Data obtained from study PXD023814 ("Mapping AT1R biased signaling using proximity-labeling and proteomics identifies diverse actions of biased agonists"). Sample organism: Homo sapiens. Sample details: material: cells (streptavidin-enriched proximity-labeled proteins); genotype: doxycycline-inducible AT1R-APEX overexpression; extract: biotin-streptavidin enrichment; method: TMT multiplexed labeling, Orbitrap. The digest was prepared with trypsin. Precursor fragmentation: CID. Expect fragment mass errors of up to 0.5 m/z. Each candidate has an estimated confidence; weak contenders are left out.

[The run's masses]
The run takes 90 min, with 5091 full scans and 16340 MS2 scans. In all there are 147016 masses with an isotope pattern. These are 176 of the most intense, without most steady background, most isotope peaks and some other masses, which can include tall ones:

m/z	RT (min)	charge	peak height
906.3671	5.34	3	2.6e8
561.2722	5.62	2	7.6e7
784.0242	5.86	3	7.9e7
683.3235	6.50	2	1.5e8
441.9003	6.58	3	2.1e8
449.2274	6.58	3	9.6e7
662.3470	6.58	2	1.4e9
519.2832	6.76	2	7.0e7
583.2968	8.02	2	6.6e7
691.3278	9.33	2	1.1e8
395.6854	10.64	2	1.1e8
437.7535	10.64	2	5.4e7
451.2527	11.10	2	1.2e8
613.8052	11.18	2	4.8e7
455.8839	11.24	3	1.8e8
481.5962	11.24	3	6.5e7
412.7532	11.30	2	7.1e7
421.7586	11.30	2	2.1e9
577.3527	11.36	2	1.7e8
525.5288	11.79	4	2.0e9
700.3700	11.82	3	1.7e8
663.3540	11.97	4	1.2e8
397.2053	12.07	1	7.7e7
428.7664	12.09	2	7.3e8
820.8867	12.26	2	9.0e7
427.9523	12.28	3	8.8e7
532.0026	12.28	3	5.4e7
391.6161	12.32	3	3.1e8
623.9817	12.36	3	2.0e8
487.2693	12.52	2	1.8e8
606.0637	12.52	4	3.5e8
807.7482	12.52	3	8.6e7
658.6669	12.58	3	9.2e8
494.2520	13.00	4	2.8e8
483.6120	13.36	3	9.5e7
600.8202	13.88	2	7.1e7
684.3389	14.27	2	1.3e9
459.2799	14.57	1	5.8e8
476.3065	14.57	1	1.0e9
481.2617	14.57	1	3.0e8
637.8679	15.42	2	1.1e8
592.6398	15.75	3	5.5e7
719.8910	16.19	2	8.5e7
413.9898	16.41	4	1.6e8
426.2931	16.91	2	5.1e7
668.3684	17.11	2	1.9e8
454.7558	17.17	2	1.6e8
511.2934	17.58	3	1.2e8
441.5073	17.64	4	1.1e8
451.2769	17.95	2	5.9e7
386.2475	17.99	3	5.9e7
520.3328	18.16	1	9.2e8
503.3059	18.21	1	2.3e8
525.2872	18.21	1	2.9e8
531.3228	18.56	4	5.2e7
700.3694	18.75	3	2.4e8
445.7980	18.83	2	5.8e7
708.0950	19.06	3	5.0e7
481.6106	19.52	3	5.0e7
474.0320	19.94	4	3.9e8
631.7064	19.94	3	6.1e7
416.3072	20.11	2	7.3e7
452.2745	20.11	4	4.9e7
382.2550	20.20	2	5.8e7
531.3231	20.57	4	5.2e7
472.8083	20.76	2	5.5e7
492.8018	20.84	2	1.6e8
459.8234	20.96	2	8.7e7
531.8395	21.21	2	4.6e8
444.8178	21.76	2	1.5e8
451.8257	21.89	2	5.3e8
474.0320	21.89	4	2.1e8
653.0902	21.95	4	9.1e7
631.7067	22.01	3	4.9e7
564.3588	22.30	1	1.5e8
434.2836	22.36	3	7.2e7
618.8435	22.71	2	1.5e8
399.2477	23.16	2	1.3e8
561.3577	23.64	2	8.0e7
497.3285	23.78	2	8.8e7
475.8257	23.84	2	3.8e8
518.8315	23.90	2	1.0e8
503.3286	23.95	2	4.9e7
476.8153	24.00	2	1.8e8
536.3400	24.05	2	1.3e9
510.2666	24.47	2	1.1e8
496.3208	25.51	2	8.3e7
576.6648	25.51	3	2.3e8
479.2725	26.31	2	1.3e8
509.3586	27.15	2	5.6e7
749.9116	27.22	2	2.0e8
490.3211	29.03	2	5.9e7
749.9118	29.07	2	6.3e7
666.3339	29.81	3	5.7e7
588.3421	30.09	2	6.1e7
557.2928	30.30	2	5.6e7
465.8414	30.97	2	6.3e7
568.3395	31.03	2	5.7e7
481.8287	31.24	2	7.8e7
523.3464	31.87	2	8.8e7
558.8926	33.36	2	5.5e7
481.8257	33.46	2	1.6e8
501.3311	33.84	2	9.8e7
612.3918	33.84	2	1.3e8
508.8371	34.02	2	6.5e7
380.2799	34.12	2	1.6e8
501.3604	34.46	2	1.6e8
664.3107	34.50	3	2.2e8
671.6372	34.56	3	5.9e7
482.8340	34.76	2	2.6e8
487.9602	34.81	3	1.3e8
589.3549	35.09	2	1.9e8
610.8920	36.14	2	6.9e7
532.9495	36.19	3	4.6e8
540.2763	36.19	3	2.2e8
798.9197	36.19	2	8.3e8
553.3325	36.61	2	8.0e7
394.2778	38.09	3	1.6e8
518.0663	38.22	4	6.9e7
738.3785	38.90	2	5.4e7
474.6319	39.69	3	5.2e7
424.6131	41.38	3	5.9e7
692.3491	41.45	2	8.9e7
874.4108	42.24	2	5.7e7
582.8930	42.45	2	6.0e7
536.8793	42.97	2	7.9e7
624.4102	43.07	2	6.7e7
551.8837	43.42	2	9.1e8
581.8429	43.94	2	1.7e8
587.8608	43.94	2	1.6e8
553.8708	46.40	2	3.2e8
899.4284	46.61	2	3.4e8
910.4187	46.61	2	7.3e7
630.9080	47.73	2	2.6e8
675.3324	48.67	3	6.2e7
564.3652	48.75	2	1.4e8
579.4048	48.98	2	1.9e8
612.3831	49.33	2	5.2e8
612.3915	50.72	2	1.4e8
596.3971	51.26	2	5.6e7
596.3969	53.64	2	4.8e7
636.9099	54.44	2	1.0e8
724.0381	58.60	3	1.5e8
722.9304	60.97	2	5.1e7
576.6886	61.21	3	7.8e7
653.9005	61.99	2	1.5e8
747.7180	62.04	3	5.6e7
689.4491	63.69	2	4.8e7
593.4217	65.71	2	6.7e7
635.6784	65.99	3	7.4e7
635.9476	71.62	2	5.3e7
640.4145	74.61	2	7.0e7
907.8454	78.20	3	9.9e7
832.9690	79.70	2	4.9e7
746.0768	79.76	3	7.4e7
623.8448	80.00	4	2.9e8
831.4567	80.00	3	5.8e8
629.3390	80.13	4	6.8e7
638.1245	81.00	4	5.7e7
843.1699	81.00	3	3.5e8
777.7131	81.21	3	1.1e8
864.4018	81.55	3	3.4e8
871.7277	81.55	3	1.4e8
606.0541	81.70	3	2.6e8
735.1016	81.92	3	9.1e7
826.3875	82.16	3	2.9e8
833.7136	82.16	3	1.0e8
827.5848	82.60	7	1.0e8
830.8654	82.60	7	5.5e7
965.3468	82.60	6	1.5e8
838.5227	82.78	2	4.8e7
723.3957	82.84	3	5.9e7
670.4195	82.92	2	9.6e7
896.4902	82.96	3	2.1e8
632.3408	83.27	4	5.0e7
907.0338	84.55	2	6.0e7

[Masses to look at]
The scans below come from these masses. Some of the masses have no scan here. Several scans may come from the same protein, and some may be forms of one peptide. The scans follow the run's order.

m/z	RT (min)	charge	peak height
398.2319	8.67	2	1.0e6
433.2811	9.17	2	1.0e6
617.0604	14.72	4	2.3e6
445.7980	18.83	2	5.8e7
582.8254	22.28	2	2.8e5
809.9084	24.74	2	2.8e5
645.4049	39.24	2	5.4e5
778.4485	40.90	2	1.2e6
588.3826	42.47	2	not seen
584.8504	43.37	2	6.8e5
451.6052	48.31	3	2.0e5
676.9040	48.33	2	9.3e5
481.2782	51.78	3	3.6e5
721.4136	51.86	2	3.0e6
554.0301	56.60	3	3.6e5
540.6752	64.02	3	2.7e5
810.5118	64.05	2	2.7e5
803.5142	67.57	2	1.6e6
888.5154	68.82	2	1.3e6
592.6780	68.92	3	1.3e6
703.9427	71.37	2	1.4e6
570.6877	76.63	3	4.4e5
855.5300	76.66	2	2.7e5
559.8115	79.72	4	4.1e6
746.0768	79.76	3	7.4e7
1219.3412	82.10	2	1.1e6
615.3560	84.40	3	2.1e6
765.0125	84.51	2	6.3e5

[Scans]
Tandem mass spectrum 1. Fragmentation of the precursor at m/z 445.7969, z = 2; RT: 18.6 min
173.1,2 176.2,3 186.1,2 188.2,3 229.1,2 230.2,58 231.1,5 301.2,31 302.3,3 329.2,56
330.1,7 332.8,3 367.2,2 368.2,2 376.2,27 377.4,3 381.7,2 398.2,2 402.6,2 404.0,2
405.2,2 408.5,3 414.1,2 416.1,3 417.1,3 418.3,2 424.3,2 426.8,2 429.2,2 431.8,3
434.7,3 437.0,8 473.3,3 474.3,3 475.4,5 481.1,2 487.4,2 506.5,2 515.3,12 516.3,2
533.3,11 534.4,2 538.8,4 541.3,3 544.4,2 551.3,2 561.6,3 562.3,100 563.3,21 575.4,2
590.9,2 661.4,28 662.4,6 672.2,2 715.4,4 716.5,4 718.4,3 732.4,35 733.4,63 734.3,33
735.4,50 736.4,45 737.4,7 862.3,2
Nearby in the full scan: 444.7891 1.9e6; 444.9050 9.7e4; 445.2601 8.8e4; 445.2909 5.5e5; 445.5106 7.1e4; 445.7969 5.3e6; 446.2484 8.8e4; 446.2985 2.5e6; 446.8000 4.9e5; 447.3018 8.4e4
Leading candidate: no reliable match

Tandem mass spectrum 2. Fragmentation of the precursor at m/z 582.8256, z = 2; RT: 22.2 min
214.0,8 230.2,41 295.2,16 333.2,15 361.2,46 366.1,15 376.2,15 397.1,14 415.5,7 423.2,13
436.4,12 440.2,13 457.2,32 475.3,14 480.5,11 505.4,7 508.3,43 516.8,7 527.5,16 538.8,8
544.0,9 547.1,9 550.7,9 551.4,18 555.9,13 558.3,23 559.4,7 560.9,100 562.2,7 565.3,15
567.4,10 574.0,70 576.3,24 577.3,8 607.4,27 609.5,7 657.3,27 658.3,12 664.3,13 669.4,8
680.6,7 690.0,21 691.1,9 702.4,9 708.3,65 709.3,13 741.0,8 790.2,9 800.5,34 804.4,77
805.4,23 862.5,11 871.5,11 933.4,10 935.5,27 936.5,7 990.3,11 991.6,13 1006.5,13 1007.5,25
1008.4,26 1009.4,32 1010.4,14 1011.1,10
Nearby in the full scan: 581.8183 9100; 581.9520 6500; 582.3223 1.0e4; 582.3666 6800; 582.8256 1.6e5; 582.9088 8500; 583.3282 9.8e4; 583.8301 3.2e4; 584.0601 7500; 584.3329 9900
Leading candidate: [+229.1629]-MFVTPGAGR
Assignment confidence: 99%
From: Dihydropyrimidinase-related protein 4 (DPYSL4, O14531)
Fragment matches:
| m/z | ion |
|---|---|
| 214.0 | y2-H2O+ |
| 333.2 | a1+ |
| 361.2 | b1+ |
| 440.2 | y5-NH3+ |
| 457.2 | y5+ |
| 508.3 | b2+ |
| 558.3 | y6+ |
| 559.4 | y6+ isotope |
| 574.0 | p-H2O++ |
| 607.4 | b3+ |
| 657.3 | y7+ |
| 658.3 | y7+ isotope |
| 708.3 | b4+ |
| 709.3 | b4+ isotope |
| 804.4 | y8+ |
| 862.5 | b6+ |
| 933.4 | b7+ |

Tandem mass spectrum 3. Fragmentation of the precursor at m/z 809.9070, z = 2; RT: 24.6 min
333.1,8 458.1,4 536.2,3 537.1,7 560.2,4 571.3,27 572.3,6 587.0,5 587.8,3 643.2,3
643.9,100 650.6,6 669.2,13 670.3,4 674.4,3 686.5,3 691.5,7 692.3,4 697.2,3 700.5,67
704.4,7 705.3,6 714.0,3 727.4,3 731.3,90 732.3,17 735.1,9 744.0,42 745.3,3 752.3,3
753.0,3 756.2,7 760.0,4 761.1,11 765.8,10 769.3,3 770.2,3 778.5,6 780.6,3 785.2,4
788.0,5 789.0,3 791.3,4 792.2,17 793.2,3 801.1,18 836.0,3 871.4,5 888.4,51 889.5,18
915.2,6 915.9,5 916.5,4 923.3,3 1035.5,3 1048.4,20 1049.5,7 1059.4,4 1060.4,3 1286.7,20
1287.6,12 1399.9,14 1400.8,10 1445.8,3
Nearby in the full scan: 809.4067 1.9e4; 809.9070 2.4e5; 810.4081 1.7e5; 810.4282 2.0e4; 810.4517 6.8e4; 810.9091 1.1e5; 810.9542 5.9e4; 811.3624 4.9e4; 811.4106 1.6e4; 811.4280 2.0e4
Leading candidate: [+229.1629]-NNLC[+57.0215]PSGSNIISN
Assignment confidence: 99%
From: CD81 antigen (CD81, P60033)
Fragment matches:
| m/z | ion |
|---|---|
| 333.1 | y3+ |
| 458.1 | b2+ |
| 560.2 | y5+ |
| 571.3 | b3+ |
| 572.3 | b3+ isotope |
| 704.4 | y7+ |
| 731.3 | b4+ |
| 732.3 | b4+ isotope |
| 791.3 | y8+ |
| 801.1 | p-H2O++ |
| 871.4 | y9-NH3+ |
| 888.4 | y9+ |
| 889.5 | y9+ isotope |
| 1048.4 | y10+ |
| 1049.5 | y10+ isotope |
| 1059.4 | b8+ |
| 1286.7 | b10+ |
| 1287.6 | b10+ isotope |
| 1399.9 | b11+ |
| 1400.8 | b11+ isotope |

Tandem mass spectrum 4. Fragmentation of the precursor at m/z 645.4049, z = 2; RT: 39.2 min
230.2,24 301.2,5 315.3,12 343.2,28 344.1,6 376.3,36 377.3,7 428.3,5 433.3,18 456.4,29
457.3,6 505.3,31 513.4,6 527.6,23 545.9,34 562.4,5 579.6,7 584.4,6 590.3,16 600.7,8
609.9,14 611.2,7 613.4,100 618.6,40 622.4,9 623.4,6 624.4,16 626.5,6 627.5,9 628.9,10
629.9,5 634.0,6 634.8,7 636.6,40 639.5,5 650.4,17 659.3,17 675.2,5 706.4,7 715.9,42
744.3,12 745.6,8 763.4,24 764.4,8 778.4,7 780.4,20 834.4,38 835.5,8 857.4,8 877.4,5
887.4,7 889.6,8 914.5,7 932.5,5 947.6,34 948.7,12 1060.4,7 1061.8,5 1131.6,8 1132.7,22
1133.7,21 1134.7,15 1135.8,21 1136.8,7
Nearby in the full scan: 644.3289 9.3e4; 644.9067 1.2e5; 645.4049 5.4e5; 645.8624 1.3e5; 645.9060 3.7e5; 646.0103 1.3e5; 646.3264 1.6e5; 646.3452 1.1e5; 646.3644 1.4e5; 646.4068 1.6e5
Leading candidate: [+229.1629]-LIAGC[+57.0215]IGK[+229.1629]
Assignment confidence: 99%
From: Exportin-5 (XPO5, Q9HAV4)
Fragment matches:
| m/z | ion |
|---|---|
| 315.3 | a1+ |
| 343.2 | b1+ |
| 376.3 | y1+ |
| 377.3 | y1+ isotope |
| 428.3 | a2+ |
| 433.3 | y2+ |
| 456.4 | b2+ |
| 457.3 | b2+ isotope |
| 584.4 | b4+ |
| 636.6 | p-H2O++ |
| 706.4 | y4+ |
| 763.4 | y5+ |
| 764.4 | y5+ isotope |
| 834.4 | y6+ |
| 835.5 | y6+ isotope |
| 857.4 | b6+ |
| 914.5 | b7+ |
| 947.6 | y7+ |
| 948.7 | y7+ isotope |

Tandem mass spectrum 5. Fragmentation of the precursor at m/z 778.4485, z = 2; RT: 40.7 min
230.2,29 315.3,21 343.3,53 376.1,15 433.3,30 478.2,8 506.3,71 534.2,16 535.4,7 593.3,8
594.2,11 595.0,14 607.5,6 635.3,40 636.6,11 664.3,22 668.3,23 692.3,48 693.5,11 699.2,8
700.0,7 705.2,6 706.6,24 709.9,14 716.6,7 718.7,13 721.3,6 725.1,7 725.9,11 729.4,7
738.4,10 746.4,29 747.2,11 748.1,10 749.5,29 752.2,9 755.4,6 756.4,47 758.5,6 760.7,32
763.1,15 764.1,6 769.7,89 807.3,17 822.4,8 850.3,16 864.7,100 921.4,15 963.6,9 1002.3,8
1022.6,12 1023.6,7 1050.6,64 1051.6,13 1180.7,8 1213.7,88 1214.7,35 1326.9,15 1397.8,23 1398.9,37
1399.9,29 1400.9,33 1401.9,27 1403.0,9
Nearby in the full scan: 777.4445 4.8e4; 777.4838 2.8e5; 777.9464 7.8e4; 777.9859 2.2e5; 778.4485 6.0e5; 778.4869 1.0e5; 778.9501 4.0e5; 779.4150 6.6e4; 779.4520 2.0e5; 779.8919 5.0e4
Leading candidate: [+229.1629]-IYWGTATTGK[+229.1629]
Assignment confidence: 90%
Fragment matches:
| m/z | ion |
|---|---|
| 315.3 | a1+ |
| 343.3 | b1+ |
| 376.1 | y1+ |
| 433.3 | y2+ |
| 478.2 | a2+ |
| 506.3 | b2+ |
| 534.2 | y3+ |
| 607.5 | y9++ |
| 635.3 | y4+ |
| 692.3 | b3+ |
| 706.6 | y5+ |
| 721.3 | a4+ |
| 749.5 | b4+ |
| 769.7 | p-H2O++ |
| 864.7 | y7+ |
| 921.4 | b6+ |
| 1022.6 | b7+ |
| 1023.6 | b7+ isotope |
| 1050.6 | y8+ |
| 1051.6 | y8+ isotope |
| 1180.7 | b9+ |
| 1213.7 | y9+ |
| 1214.7 | y9+ isotope |

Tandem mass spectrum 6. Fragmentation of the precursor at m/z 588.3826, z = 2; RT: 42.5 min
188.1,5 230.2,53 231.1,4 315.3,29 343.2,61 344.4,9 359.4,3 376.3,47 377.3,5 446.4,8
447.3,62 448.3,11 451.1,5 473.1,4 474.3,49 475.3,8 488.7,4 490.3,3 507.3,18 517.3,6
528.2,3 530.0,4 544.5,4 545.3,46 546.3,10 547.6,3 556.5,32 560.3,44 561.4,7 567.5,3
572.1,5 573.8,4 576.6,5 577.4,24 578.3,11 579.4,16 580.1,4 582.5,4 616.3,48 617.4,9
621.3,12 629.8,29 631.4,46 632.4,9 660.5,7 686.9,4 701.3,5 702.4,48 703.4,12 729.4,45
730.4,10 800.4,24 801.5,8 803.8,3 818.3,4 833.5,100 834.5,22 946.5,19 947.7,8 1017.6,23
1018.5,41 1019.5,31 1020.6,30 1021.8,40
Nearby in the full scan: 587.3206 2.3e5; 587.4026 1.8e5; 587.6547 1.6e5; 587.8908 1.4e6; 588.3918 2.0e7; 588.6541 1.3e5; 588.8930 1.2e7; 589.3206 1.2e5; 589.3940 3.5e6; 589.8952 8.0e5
Leading candidate: [+229.1629]-IMAAIAK[+229.1629]
Assignment confidence: 99%
From: Transportin-3 (TNPO3, Q9Y5L0)
Fragment matches:
| m/z | ion |
|---|---|
| 315.3 | a1+ |
| 343.2 | b1+ |
| 376.3 | y1+ |
| 377.3 | y1+ isotope |
| 447.3 | y2+ |
| 448.3 | y2+ isotope |
| 474.3 | b2+ |
| 475.3 | b2+ isotope |
| 517.3 | a3+ |
| 528.2 | b3-NH3+ |
| 545.3 | b3+ |
| 546.3 | b3+ isotope |
| 560.3 | y3+ |
| 561.4 | y3+ isotope |
| 579.4 | p-H2O++ |
| 616.3 | b4+ |
| 617.4 | b4+ isotope |
| 631.4 | y4+ |
| 632.4 | y4+ isotope |
| 702.4 | y5+ |
| 703.4 | y5+ isotope |
| 729.4 | b5+ |
| 730.4 | b5+ isotope |
| 800.4 | b6+ |
| 801.5 | b6+ isotope |
| 833.5 | y6+ |
| 834.5 | y6+ isotope |

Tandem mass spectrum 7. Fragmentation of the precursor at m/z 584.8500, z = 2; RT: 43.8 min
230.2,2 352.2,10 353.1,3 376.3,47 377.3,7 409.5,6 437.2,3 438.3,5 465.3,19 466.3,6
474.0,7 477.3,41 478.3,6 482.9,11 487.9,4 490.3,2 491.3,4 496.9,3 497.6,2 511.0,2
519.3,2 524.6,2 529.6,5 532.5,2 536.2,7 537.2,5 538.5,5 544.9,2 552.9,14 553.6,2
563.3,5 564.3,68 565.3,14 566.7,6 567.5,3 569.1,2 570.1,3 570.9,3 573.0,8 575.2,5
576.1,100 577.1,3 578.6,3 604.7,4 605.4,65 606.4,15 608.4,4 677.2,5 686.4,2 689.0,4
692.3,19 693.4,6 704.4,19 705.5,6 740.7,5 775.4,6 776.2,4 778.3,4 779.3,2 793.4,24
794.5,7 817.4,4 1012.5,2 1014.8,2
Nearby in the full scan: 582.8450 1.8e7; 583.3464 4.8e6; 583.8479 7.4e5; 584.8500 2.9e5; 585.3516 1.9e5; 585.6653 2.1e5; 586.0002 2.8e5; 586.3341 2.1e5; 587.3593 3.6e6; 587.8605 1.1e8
Leading candidate: GFFLVQTK[+229.1629]
Assignment confidence: 99%
From: Protein XRP2 (RP2, O75695)
Fragment matches:
| m/z | ion |
|---|---|
| 352.2 | b3+ |
| 353.1 | b3+ isotope |
| 376.3 | y1+ |
| 377.3 | y1+ isotope |
| 437.2 | a4+ |
| 465.3 | b4+ |
| 466.3 | b4+ isotope |
| 477.3 | y2+ |
| 478.3 | y2+ isotope |
| 482.9 | y6++ |
| 564.3 | b5+ |
| 565.3 | b5+ isotope |
| 576.1 | p-H2O++ |
| 605.4 | y3+ |
| 606.4 | y3+ isotope |
| 686.4 | y4-H2O+ |
| 692.3 | b6+ |
| 693.4 | b6+ isotope |
| 704.4 | y4+ |
| 705.5 | y4+ isotope |
| 775.4 | b7-H2O+ |
| 793.4 | b7+ |
| 794.5 | b7+ isotope |

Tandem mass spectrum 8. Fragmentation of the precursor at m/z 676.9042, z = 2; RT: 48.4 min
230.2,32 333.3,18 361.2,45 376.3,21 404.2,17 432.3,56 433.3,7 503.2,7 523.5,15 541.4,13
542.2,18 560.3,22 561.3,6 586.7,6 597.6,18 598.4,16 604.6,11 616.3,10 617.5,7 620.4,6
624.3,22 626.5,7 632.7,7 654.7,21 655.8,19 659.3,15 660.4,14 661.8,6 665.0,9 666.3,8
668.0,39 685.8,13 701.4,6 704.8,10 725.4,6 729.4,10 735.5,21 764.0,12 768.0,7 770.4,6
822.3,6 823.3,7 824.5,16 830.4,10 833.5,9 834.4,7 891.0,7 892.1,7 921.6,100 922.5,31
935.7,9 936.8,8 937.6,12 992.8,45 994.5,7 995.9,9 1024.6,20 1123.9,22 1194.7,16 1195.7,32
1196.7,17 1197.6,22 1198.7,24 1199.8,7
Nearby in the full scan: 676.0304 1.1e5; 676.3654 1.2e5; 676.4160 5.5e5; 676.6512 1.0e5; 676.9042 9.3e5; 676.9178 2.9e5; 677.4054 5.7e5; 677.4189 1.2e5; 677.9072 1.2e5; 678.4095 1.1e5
Leading candidate: [+229.1629]-MAPSLTFK[+229.1629]
Assignment confidence: 99%
From: Neurofibromin (NF1, P21359)
Fragment matches:
| m/z | ion |
|---|---|
| 333.3 | a1+ |
| 361.2 | b1+ |
| 376.3 | y1+ |
| 404.2 | a2+ |
| 432.3 | b2+ |
| 433.3 | b2+ isotope |
| 523.5 | y2+ |
| 616.3 | b4+ |
| 624.3 | y3+ |
| 668.0 | p-H2O++ |
| 701.4 | a5+ |
| 729.4 | b5+ |
| 824.5 | y5+ |
| 830.4 | b6+ |
| 921.6 | y6+ |
| 922.5 | y6+ isotope |
| 992.8 | y7+ |

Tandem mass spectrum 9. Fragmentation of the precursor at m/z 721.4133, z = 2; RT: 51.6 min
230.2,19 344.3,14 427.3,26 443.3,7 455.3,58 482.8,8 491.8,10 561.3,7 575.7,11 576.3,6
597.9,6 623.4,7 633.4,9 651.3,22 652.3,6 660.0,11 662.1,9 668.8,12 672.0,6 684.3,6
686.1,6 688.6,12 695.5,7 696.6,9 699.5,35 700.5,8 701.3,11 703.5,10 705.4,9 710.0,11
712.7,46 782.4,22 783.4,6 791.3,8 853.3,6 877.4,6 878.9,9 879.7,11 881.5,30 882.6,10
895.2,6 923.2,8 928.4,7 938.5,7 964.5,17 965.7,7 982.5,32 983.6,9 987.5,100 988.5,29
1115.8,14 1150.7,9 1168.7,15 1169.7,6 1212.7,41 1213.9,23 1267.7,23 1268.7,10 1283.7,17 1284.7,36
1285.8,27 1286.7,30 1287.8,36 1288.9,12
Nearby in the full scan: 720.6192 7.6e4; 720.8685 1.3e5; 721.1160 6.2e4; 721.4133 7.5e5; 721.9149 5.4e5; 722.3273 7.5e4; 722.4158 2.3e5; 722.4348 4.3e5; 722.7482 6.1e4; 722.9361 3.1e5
Leading candidate: [+229.1629]-PQPVMVTWVR
Assignment confidence: 99%
From: Cell adhesion molecule 1 (CADM1, Q9BY67)
Fragment matches:
| m/z | ion |
|---|---|
| 427.3 | a2+ |
| 443.3 | y3-NH3+ |
| 455.3 | b2+ |
| 561.3 | y4+ |
| 623.4 | a4+ |
| 633.4 | b4-H2O+ |
| 651.3 | b4+ |
| 652.3 | b4+ isotope |
| 712.7 | p-H2O++ |
| 782.4 | b5+ |
| 783.4 | b5+ isotope |
| 791.3 | y6+ |
| 881.5 | b6+ |
| 882.6 | b6+ isotope |
| 964.5 | b7-H2O+ |
| 965.7 | b7-H2O+ isotope |
| 982.5 | b7+ |
| 983.6 | b7+ isotope |
| 987.5 | y8+ |
| 988.5 | y8+ isotope |
| 1150.7 | b8-H2O+ |
| 1168.7 | b8+ |
| 1169.7 | b8+ isotope |
| 1267.7 | b9+ |
| 1268.7 | b9+ isotope |

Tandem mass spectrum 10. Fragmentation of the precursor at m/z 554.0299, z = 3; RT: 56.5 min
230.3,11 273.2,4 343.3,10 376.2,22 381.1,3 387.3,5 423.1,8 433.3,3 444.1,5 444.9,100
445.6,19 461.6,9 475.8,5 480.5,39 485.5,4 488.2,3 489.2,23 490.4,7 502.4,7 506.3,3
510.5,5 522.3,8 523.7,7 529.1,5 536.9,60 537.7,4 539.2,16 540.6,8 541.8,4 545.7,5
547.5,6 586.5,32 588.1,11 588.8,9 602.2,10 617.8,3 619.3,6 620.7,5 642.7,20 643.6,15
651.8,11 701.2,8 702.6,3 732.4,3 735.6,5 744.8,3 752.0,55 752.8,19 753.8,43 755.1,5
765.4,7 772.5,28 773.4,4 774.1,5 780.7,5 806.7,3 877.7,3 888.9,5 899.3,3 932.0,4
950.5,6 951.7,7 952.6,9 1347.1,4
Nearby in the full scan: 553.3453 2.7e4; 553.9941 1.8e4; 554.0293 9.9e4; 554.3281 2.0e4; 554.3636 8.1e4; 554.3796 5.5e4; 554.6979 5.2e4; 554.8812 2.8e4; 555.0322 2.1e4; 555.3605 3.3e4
Leading candidate: [+229.1629]-K[+229.1629]WDALVIK[+229.1629]
Assignment confidence: 99%
From: StAR-related lipid transfer protein 7, mitochondrial (STARD7, Q9NQZ5)
Fragment matches:
| m/z | ion |
|---|---|
| 376.2 | y1+ |
| 480.5 | b4++ |
| 489.2 | y2+ |
| 490.4 | y2+ isotope |
| 536.9 | b5++ |
| 586.5 | b6++ |
| 588.1 | y3+ |
| 642.7 | b7++ |
| 701.2 | y4+ |
| 772.5 | y5+ |

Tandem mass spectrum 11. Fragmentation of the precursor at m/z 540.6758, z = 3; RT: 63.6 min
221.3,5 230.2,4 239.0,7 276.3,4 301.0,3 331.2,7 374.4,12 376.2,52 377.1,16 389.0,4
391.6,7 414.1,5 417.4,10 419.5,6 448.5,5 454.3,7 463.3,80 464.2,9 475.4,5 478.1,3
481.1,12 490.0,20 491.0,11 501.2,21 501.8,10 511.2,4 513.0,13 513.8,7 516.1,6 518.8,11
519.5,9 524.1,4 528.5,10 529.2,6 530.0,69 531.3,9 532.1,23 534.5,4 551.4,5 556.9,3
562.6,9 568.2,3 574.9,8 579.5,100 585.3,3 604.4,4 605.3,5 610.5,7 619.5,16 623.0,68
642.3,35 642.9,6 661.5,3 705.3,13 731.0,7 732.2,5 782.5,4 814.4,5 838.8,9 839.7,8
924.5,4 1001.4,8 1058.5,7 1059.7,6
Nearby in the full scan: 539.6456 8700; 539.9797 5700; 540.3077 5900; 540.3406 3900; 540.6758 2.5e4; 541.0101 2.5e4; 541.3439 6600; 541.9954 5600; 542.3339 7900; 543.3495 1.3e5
Leading candidate: [+229.1629]-SVLIPVYGVSK[+229.1629]
Assignment confidence: 99%
From: Rho-related BTB domain-containing protein 3 (RHOBTB3, O94955)
Fragment matches:
| m/z | ion |
|---|---|
| 376.2 | y1+ |
| 377.1 | y1+ isotope |
| 463.3 | y2+ |
| 464.2 | y2+ isotope |
| 490.0 | y7++ |
| 501.8 | b7++ |
| 530.0 | b8++ |
| 562.6 | y3+ |
| 579.5 | b9++ |
| 619.5 | y4+ |
| 623.0 | b10++ |
| 642.3 | b4+ |
| 782.5 | y5+ |
| 838.8 | b6+ |
| 1001.4 | b7+ |

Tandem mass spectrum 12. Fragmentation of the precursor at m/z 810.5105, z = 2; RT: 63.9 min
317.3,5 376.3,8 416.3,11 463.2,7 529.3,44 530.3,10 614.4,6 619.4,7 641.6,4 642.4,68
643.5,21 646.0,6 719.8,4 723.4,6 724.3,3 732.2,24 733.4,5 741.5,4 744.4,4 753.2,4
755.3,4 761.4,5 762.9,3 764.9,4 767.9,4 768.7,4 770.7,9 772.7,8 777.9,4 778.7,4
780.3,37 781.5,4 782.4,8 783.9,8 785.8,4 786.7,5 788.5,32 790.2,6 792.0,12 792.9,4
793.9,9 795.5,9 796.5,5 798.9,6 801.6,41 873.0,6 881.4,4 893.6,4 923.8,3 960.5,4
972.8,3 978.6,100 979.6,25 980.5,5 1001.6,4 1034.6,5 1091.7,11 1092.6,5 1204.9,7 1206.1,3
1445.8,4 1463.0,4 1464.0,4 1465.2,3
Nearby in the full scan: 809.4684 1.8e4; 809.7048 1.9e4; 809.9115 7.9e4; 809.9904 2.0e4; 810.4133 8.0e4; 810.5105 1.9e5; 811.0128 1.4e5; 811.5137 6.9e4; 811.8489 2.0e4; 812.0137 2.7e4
The same neutral mass as scan 11, in a different charge state and at about the same time. The peaks in common include scan 11's b4+, b7+, y1+, y2+, y4+ and y5+.
Leading candidate: [+229.1629]-SVLIPVYGVSK[+229.1629]
Assignment confidence: 99%
From: Rho-related BTB domain-containing protein 3 (RHOBTB3, O94955)
Fragment matches:
| m/z | ion |
|---|---|
| 317.3 | b1+ |
| 376.3 | y1+ |
| 416.3 | b2+ |
| 463.2 | y2+ |
| 529.3 | b3+ |
| 530.3 | b3+ isotope |
| 614.4 | a4+ |
| 619.4 | y4+ |
| 642.4 | b4+ |
| 643.5 | b4+ isotope |
| 782.4 | y5+ |
| 801.6 | p-H2O++ |
| 960.5 | y7-H2O+ |
| 978.6 | y7+ |
| 979.6 | y7+ isotope |
| 1001.6 | b7+ |
| 1091.7 | y8+ |
| 1092.6 | y8+ isotope |
| 1204.9 | y9+ |
| 1206.1 | y9+ isotope |

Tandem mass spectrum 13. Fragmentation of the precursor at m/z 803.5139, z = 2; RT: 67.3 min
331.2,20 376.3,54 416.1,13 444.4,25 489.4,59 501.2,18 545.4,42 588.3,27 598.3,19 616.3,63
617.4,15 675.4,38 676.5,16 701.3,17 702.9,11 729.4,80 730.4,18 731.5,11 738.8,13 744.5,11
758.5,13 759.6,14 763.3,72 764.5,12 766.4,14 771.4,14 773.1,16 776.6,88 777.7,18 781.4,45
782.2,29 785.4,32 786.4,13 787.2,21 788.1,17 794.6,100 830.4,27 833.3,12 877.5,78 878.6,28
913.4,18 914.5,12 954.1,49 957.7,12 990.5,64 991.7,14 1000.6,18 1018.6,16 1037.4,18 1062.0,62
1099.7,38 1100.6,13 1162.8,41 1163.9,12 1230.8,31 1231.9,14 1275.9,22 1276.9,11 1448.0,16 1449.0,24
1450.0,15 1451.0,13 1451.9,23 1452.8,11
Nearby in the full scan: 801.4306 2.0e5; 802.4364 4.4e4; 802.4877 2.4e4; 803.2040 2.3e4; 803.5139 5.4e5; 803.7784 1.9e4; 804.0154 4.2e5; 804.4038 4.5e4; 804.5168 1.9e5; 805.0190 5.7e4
Leading candidate: [+229.1629]-TLTALTTSVLK[+229.1629]
Assignment confidence: 99%
From: CD81 antigen (CD81, P60033)
Fragment matches:
| m/z | ion |
|---|---|
| 331.2 | b1+ |
| 376.3 | y1+ |
| 444.4 | b2+ |
| 489.4 | y2+ |
| 545.4 | b3+ |
| 588.3 | y3+ |
| 616.3 | b4+ |
| 617.4 | b4+ isotope |
| 675.4 | y4+ |
| 676.5 | y4+ isotope |
| 729.4 | b5+ |
| 730.4 | b5+ isotope |
| 758.5 | y5-H2O+ |
| 776.6 | y5+ |
| 777.7 | y5+ isotope |
| 794.6 | p-H2O++ |
| 830.4 | b6+ |
| 877.5 | y6+ |
| 878.6 | y6+ isotope |
| 990.5 | y7+ |
| 991.7 | y7+ isotope |
| 1000.6 | b8-H2O+ |
| 1018.6 | b8+ |
| 1099.7 | b9-H2O+ |
| 1100.6 | b9-H2O+ isotope |
| 1162.8 | y9+ |
| 1163.9 | y9+ isotope |
| 1230.8 | b10+ |
| 1231.9 | b10+ isotope |
| 1275.9 | y10+ |
| 1276.9 | y10+ isotope |

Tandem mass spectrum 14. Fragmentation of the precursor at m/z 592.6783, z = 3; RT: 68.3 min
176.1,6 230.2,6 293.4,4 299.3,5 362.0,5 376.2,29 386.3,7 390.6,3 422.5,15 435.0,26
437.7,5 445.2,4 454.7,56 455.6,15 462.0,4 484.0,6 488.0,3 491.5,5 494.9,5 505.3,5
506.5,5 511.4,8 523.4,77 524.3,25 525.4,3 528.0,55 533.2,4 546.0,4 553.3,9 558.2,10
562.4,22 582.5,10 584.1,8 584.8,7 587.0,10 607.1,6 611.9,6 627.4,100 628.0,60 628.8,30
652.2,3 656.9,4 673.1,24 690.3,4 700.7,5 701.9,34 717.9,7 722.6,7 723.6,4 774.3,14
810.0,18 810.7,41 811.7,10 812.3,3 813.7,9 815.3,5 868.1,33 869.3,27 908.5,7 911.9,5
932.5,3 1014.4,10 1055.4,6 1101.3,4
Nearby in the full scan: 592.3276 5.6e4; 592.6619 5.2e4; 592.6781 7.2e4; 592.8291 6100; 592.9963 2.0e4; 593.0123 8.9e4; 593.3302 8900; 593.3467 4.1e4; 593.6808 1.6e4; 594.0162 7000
Leading candidate: [+229.1629]-NTLNPVWQAFK[+229.1629]
Assignment confidence: 98%
From: Copine-8 (CPNE8, Q86YQ8)
Fragment matches:
| m/z | ion |
|---|---|
| 376.2 | y1+ |
| 435.0 | b6++ |
| 445.2 | b2+ |
| 454.7 | y5++ |
| 523.4 | y2+ |
| 524.3 | y2+ isotope |
| 528.0 | b7++ |
| 553.3 | y7++ |
| 558.2 | b3+ |
| 587.0 | p-H2O+++ |
| 627.4 | b9++ |
| 908.5 | y5+ |

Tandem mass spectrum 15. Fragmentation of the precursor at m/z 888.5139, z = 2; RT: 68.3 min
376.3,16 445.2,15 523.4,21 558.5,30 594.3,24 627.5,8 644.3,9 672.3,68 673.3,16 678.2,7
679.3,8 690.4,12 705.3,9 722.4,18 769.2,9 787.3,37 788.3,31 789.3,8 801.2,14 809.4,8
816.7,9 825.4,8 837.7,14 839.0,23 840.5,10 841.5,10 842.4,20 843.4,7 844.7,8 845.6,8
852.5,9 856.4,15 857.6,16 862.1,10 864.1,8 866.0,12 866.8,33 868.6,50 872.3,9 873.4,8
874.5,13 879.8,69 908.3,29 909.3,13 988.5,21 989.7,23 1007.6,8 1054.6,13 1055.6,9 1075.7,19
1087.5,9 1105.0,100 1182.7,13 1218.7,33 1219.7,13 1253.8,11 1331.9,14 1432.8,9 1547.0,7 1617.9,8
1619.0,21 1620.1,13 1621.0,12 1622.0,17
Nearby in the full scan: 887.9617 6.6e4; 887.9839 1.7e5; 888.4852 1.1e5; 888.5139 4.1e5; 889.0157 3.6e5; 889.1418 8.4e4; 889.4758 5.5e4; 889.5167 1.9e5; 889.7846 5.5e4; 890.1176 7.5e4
Same neutral mass as scan 14, at another charge and at about the same time. Shared peaks include scan 14's b2+, b3+, y1+, y2+ and y5+.
Leading candidate: [+229.1629]-NTLNPVWQAFK[+229.1629]
Assignment confidence: 99%
From: Copine-8 (CPNE8, Q86YQ8)
Fragment matches:
| m/z | ion |
|---|---|
| 376.3 | y1+ |
| 445.2 | b2+ |
| 523.4 | y2+ |
| 558.5 | b3+ |
| 594.3 | y3+ |
| 644.3 | a4+ |
| 672.3 | b4+ |
| 673.3 | b4+ isotope |
| 722.4 | y4+ |
| 868.6 | b6+ |
| 879.8 | p-H2O++ |
| 908.3 | y5+ |
| 909.3 | y5+ isotope |
| 1007.6 | y6+ |
| 1054.6 | b7+ |
| 1055.6 | b7+ isotope |
| 1105.0 | y7+ |
| 1182.7 | b8+ |
| 1218.7 | y8+ |
| 1219.7 | y8+ isotope |
| 1253.8 | b9+ |
| 1331.9 | y9+ |
| 1432.8 | y10+ |

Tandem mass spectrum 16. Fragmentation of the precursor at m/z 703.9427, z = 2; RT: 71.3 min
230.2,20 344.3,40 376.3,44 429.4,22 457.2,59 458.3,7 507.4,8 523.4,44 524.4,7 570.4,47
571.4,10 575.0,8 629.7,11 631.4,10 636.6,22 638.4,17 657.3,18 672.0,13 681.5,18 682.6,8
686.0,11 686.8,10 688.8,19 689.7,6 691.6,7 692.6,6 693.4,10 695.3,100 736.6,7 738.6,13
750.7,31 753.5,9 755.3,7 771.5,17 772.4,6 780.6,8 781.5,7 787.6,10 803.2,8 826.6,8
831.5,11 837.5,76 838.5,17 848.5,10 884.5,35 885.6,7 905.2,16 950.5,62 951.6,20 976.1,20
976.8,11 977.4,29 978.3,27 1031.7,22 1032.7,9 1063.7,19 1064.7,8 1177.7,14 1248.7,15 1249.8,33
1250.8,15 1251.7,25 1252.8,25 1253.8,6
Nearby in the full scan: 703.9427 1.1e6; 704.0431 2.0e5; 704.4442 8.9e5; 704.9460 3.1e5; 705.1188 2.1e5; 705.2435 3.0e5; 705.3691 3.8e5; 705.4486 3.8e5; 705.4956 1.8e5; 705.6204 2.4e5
Leading candidate: [+229.1629]-NIISNLFK[+229.1629]
Assignment confidence: 99%
From: CD81 antigen (CD81, P60033)
Fragment matches:
| m/z | ion |
|---|---|
| 344.3 | b1+ |
| 376.3 | y1+ |
| 429.4 | a2+ |
| 457.2 | b2+ |
| 458.3 | b2+ isotope |
| 523.4 | y2+ |
| 524.4 | y2+ isotope |
| 570.4 | b3+ |
| 571.4 | b3+ isotope |
| 636.6 | y3+ |
| 657.3 | b4+ |
| 695.3 | p-H2O++ |
| 750.7 | y4+ |
| 753.5 | b5-H2O+ |
| 771.5 | b5+ |
| 772.4 | b5+ isotope |
| 837.5 | y5+ |
| 838.5 | y5+ isotope |
| 884.5 | b6+ |
| 885.6 | b6+ isotope |
| 950.5 | y6+ |
| 951.6 | y6+ isotope |
| 1031.7 | b7+ |
| 1032.7 | b7+ isotope |
| 1063.7 | y7+ |
| 1064.7 | y7+ isotope |

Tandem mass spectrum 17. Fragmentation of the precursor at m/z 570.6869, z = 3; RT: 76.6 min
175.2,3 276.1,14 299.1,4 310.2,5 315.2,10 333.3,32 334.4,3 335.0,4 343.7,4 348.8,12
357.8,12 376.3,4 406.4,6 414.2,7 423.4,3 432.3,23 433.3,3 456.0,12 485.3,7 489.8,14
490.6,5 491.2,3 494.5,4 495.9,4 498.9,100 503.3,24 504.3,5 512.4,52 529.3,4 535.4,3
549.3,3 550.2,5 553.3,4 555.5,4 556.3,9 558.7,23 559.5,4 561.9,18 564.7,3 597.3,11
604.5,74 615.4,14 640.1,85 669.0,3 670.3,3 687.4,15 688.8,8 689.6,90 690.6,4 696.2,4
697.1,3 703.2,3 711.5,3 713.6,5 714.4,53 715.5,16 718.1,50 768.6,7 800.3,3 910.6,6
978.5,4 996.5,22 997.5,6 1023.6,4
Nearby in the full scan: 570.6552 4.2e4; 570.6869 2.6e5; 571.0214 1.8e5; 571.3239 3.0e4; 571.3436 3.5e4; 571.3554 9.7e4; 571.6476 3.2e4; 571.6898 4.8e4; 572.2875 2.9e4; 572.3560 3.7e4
Leading candidate: [+229.1629]-ALNSVPVIIAAVGTR
Assignment confidence: 99%
From: Rho-related BTB domain-containing protein 3 (RHOBTB3, O94955)
Fragment matches:
| m/z | ion |
|---|---|
| 175.2 | y1+ |
| 276.1 | y2+ |
| 315.2 | y3-H2O+ |
| 333.3 | y3+ |
| 357.8 | b5++ |
| 432.3 | y4+ |
| 433.3 | y4+ isotope |
| 456.0 | b7++ |
| 485.3 | y5-H2O+ |
| 489.8 | y10-H2O++ |
| 498.9 | y10++ |
| 503.3 | y5+ |
| 504.3 | y5+ isotope |
| 512.4 | b8++ |
| 556.3 | y6-H2O+ |
| 597.3 | b4-H2O+ |
| 604.5 | b10++ |
| 615.4 | b4+ |
| 640.1 | b11++ |
| 687.4 | y7+ |
| 689.6 | b12++ |
| 714.4 | b5+ |
| 715.5 | b5+ isotope |
| 718.1 | b13++ |
| 768.6 | b14++ |
| 910.6 | b7+ |
| 996.5 | y10+ |
| 997.5 | y10+ isotope |
| 1023.6 | b8+ |

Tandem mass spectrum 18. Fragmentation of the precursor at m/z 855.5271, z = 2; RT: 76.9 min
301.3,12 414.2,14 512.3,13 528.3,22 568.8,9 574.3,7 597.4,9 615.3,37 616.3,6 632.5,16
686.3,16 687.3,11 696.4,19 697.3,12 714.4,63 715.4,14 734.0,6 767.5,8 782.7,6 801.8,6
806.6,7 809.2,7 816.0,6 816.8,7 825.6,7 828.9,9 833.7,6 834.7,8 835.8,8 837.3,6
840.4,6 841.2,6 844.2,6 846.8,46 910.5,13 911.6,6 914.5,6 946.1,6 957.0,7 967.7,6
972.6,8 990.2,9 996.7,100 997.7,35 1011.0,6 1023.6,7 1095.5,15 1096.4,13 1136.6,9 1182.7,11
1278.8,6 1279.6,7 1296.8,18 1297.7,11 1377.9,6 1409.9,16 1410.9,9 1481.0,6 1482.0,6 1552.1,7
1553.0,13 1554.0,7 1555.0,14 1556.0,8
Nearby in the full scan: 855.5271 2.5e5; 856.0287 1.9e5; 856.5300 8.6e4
The same neutral mass as scan 17, in a different charge state and at about the same time. Recurring here: that scan's b4+, b5+, b7+, b8+ and y10+.
Leading candidate: [+229.1629]-ALNSVPVIIAAVGTR
Assignment confidence: 99%
From: Rho-related BTB domain-containing protein 3 (RHOBTB3, O94955)
Fragment matches:
| m/z | ion |
|---|---|
| 301.3 | b1+ |
| 414.2 | b2+ |
| 528.3 | b3+ |
| 574.3 | y6+ |
| 597.4 | b4-H2O+ |
| 615.3 | b4+ |
| 616.3 | b4+ isotope |
| 686.3 | a5+ |
| 696.4 | b5-H2O+ |
| 714.4 | b5+ |
| 715.4 | b5+ isotope |
| 846.8 | p-H2O++ |
| 910.5 | b7+ |
| 911.6 | b7+ isotope |
| 996.7 | y10+ |
| 997.7 | y10+ isotope |
| 1023.6 | b8+ |
| 1095.5 | y11+ |
| 1096.4 | y11+ isotope |
| 1136.6 | b9+ |
| 1182.7 | y12+ |
| 1279.6 | y13-NH3+ |
| 1296.8 | y13+ |
| 1297.7 | y13+ isotope |
| 1377.9 | b12+ |
| 1409.9 | y14+ |
| 1410.9 | y14+ isotope |

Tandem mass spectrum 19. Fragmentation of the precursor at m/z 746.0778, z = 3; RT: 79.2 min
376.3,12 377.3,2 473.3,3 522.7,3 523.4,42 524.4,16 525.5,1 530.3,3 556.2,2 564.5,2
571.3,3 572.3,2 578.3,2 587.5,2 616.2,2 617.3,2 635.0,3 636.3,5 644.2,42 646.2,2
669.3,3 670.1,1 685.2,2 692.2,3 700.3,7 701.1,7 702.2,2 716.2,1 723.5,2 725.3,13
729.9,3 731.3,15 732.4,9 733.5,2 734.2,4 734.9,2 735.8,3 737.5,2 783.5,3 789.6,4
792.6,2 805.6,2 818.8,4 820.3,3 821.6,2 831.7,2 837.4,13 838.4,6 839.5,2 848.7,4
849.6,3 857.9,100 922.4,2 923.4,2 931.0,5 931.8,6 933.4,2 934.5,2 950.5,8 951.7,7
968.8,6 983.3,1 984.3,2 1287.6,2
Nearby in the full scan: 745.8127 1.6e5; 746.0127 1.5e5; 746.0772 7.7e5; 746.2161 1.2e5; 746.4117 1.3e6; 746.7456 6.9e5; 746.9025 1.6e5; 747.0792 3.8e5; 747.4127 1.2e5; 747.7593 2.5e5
Against scan 3, this peptide measures about 617.41 Da heavier. Recurring here: scan 3's b3+ and b4+. Moved by the same mass: scan 3's y3+ to 950.5 (y6+ here).
Leading candidate: [+229.1629]-NNLC[+57.0215]PSGSNIISNLFK[+229.1629]
Assignment confidence: 90%
From: CD81 antigen (CD81, P60033)
Fragment matches:
| m/z | ion |
|---|---|
| 376.3 | y1+ |
| 377.3 | y1+ isotope |
| 523.4 | y2+ |
| 524.4 | y2+ isotope |
| 530.3 | b8++ |
| 571.3 | b3+ |
| 636.3 | y3+ |
| 644.2 | b10++ |
| 700.3 | b11++ |
| 731.3 | b4+ |
| 734.9 | b12-H2O++ |
| 837.4 | y5+ |
| 838.4 | y5+ isotope |
| 857.9 | b14++ |
| 931.0 | b15++ |
| 950.5 | y6+ |

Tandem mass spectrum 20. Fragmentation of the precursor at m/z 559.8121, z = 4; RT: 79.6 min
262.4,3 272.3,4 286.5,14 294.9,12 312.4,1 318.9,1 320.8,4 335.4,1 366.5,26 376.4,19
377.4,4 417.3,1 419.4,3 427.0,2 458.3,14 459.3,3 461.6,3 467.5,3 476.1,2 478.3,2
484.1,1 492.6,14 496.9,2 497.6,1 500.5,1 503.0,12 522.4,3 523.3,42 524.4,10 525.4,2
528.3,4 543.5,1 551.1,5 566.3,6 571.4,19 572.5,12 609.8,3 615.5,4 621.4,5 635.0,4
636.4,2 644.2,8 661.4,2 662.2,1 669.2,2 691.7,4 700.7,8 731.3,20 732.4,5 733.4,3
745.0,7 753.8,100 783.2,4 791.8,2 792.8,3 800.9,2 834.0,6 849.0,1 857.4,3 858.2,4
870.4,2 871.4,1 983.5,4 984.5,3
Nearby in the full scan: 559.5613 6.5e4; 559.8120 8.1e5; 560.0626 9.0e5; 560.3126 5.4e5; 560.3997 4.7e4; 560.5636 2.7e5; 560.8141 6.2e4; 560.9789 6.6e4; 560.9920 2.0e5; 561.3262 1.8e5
The same neutral mass as scan 19, at another charge and at about the same time. Recurring here: that scan's b3+, b4+, b10++, y1+ and y2+.
Leading candidate: [+229.1629]-NNLC[+57.0215]PSGSNIISNLFK[+229.1629]
Assignment confidence: 99%
From: CD81 antigen (CD81, P60033)
Fragment matches:
| m/z | ion |
|---|---|
| 286.5 | b3++ |
| 376.4 | y1+ |
| 377.4 | y1+ isotope |
| 419.4 | y5++ |
| 458.3 | b2+ |
| 459.3 | b2+ isotope |
| 523.3 | y2+ |
| 524.4 | y2+ isotope |
| 571.4 | b3+ |
| 644.2 | b10++ |
| 731.3 | b4+ |
| 732.4 | b4+ isotope |
| 753.8 | y12++ |

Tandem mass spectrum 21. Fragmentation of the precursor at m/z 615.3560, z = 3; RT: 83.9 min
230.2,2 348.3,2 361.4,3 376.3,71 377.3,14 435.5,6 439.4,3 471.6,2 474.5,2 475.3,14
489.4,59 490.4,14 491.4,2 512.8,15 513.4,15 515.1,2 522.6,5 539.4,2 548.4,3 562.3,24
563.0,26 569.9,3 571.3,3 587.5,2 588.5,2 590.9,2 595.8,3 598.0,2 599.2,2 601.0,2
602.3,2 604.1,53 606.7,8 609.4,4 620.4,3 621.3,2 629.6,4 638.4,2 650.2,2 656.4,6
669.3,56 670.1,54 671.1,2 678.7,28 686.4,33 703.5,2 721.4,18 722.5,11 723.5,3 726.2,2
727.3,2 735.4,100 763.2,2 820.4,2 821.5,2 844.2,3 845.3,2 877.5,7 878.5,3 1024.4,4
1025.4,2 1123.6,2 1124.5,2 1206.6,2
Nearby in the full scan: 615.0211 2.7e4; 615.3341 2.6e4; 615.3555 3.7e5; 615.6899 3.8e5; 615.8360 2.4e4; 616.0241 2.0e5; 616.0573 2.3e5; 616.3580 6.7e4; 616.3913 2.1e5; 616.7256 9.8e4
Leading candidate: [+229.1629]-SFDALNFVTMLK[+229.1629]
Assignment confidence: 90%
From: 3'-5' RNA helicase YTHDC2 (YTHDC2, Q9H6S0)
Fragment matches:
| m/z | ion |
|---|---|
| 361.4 | y4++ |
| 376.3 | y1+ |
| 377.3 | y1+ isotope |
| 439.4 | b6++ |
| 475.3 | y6-H2O++ |
| 489.4 | y2+ |
| 490.4 | y2+ isotope |
| 512.8 | b7++ |
| 562.3 | b8++ |
| 598.0 | y8++ |
| 602.3 | y3-H2O+ |
| 604.1 | b9-H2O++ |
| 609.4 | p-H2O+++ |
| 620.4 | y3+ |
| 669.3 | b10-H2O++ |
| 678.7 | b10++ |
| 721.4 | y4+ |
| 735.4 | b11++ |
| 820.4 | y5+ |
| 877.5 | b6+ |
| 878.5 | b6+ isotope |
| 1024.4 | b7+ |
| 1025.4 | b7+ isotope |
| 1123.6 | b8+ |
| 1124.5 | b8+ isotope |

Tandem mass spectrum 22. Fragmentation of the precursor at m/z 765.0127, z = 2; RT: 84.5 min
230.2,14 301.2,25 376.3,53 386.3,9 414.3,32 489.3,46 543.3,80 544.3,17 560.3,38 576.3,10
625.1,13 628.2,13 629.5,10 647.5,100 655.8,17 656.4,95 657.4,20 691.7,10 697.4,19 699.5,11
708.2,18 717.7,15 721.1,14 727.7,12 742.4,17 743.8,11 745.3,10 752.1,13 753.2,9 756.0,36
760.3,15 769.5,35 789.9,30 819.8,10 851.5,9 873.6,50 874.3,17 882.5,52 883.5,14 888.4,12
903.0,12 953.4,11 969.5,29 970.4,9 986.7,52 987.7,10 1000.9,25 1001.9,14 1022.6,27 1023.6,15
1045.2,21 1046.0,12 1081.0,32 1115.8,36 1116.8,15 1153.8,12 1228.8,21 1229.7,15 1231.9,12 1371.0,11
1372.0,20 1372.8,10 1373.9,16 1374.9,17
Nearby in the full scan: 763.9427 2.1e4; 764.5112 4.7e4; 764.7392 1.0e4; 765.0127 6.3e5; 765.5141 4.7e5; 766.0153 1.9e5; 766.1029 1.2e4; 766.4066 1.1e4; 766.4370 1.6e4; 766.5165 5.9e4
Leading candidate: [+229.1629]-AIEIIISALK[+229.1629]
Assignment confidence: 90%
From: Kinesin-like protein KIF14 (KIF14, Q15058)
Fragment matches:
| m/z | ion |
|---|---|
| 301.2 | b1+ |
| 376.3 | y1+ |
| 386.3 | a2+ |
| 414.3 | b2+ |
| 489.3 | y2+ |
| 543.3 | b3+ |
| 544.3 | b3+ isotope |
| 560.3 | y3+ |
| 647.5 | y4+ |
| 656.4 | b4+ |
| 657.4 | b4+ isotope |
| 756.0 | p-H2O++ |
| 769.5 | b5+ |
| 873.6 | y6+ |
| 882.5 | b6+ |
| 883.5 | b6+ isotope |
| 969.5 | b7+ |
| 970.4 | b7+ isotope |
| 986.7 | y7+ |
| 987.7 | y7+ isotope |
| 1022.6 | b8-H2O+ |
| 1023.6 | b8-H2O+ isotope |
| 1115.8 | y8+ |
| 1116.8 | y8+ isotope |
| 1153.8 | b9+ |
| 1228.8 | y9+ |
| 1229.7 | y9+ isotope |

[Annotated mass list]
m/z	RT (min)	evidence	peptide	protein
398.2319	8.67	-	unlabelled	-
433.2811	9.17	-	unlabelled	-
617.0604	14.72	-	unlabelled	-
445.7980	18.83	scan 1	unlabelled	-
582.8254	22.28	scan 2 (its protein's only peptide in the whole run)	[+229.1629]-MFVTPGAGR	DPYSL4 (rests on one peptide)
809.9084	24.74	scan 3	[+229.1629]-NNLC[+57.0215]PSGSNIISN	CD81
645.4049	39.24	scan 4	[+229.1629]-LIAGC[+57.0215]IGK[+229.1629]	XPO5
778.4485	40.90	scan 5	[+229.1629]-IYWGTATTGK[+229.1629]	-
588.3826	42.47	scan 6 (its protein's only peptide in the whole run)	[+229.1629]-IMAAIAK[+229.1629]	TNPO3 (rests on one peptide)
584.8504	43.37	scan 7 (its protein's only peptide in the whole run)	GFFLVQTK[+229.1629]	RP2 (rests on one peptide)
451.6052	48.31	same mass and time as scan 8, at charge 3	[+229.1629]-MAPSLTFK[+229.1629]	NF1
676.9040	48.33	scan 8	[+229.1629]-MAPSLTFK[+229.1629]	NF1
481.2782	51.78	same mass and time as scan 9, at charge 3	[+229.1629]-PQPVMVTWVR	CADM1
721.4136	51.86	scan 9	[+229.1629]-PQPVMVTWVR	CADM1
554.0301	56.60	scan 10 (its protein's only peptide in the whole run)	[+229.1629]-K[+229.1629]WDALVIK[+229.1629]	STARD7 (rests on one peptide)
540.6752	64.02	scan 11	[+229.1629]-SVLIPVYGVSK[+229.1629]	RHOBTB3
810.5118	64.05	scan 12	[+229.1629]-SVLIPVYGVSK[+229.1629]	RHOBTB3
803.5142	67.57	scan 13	[+229.1629]-TLTALTTSVLK[+229.1629]	CD81
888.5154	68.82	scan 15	[+229.1629]-NTLNPVWQAFK[+229.1629]	CPNE8
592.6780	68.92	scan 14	[+229.1629]-NTLNPVWQAFK[+229.1629]	CPNE8
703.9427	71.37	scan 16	[+229.1629]-NIISNLFK[+229.1629]	CD81
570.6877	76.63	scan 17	[+229.1629]-ALNSVPVIIAAVGTR	RHOBTB3
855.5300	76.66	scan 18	[+229.1629]-ALNSVPVIIAAVGTR	RHOBTB3
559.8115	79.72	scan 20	[+229.1629]-NNLC[+57.0215]PSGSNIISNLFK[+229.1629]	CD81
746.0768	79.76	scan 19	[+229.1629]-NNLC[+57.0215]PSGSNIISNLFK[+229.1629]	CD81
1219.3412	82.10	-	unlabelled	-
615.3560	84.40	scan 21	[+229.1629]-SFDALNFVTMLK[+229.1629]	YTHDC2
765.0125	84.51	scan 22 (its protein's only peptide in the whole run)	[+229.1629]-AIEIIISALK[+229.1629]	KIF14 (rests on one peptide)

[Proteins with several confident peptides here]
- Scans 3, 13, 16, 19 and 20: 4 peptides of CD81 antigen (CD81, P60033). These scans cover residues 161-187 of its 236 residues.
- Scans 11, 12, 17 and 18: 2 peptides of Rho-related BTB domain-containing protein 3 (RHOBTB3, O94955). These scans cover residues 122-136 and 458-468 of its 611 residues.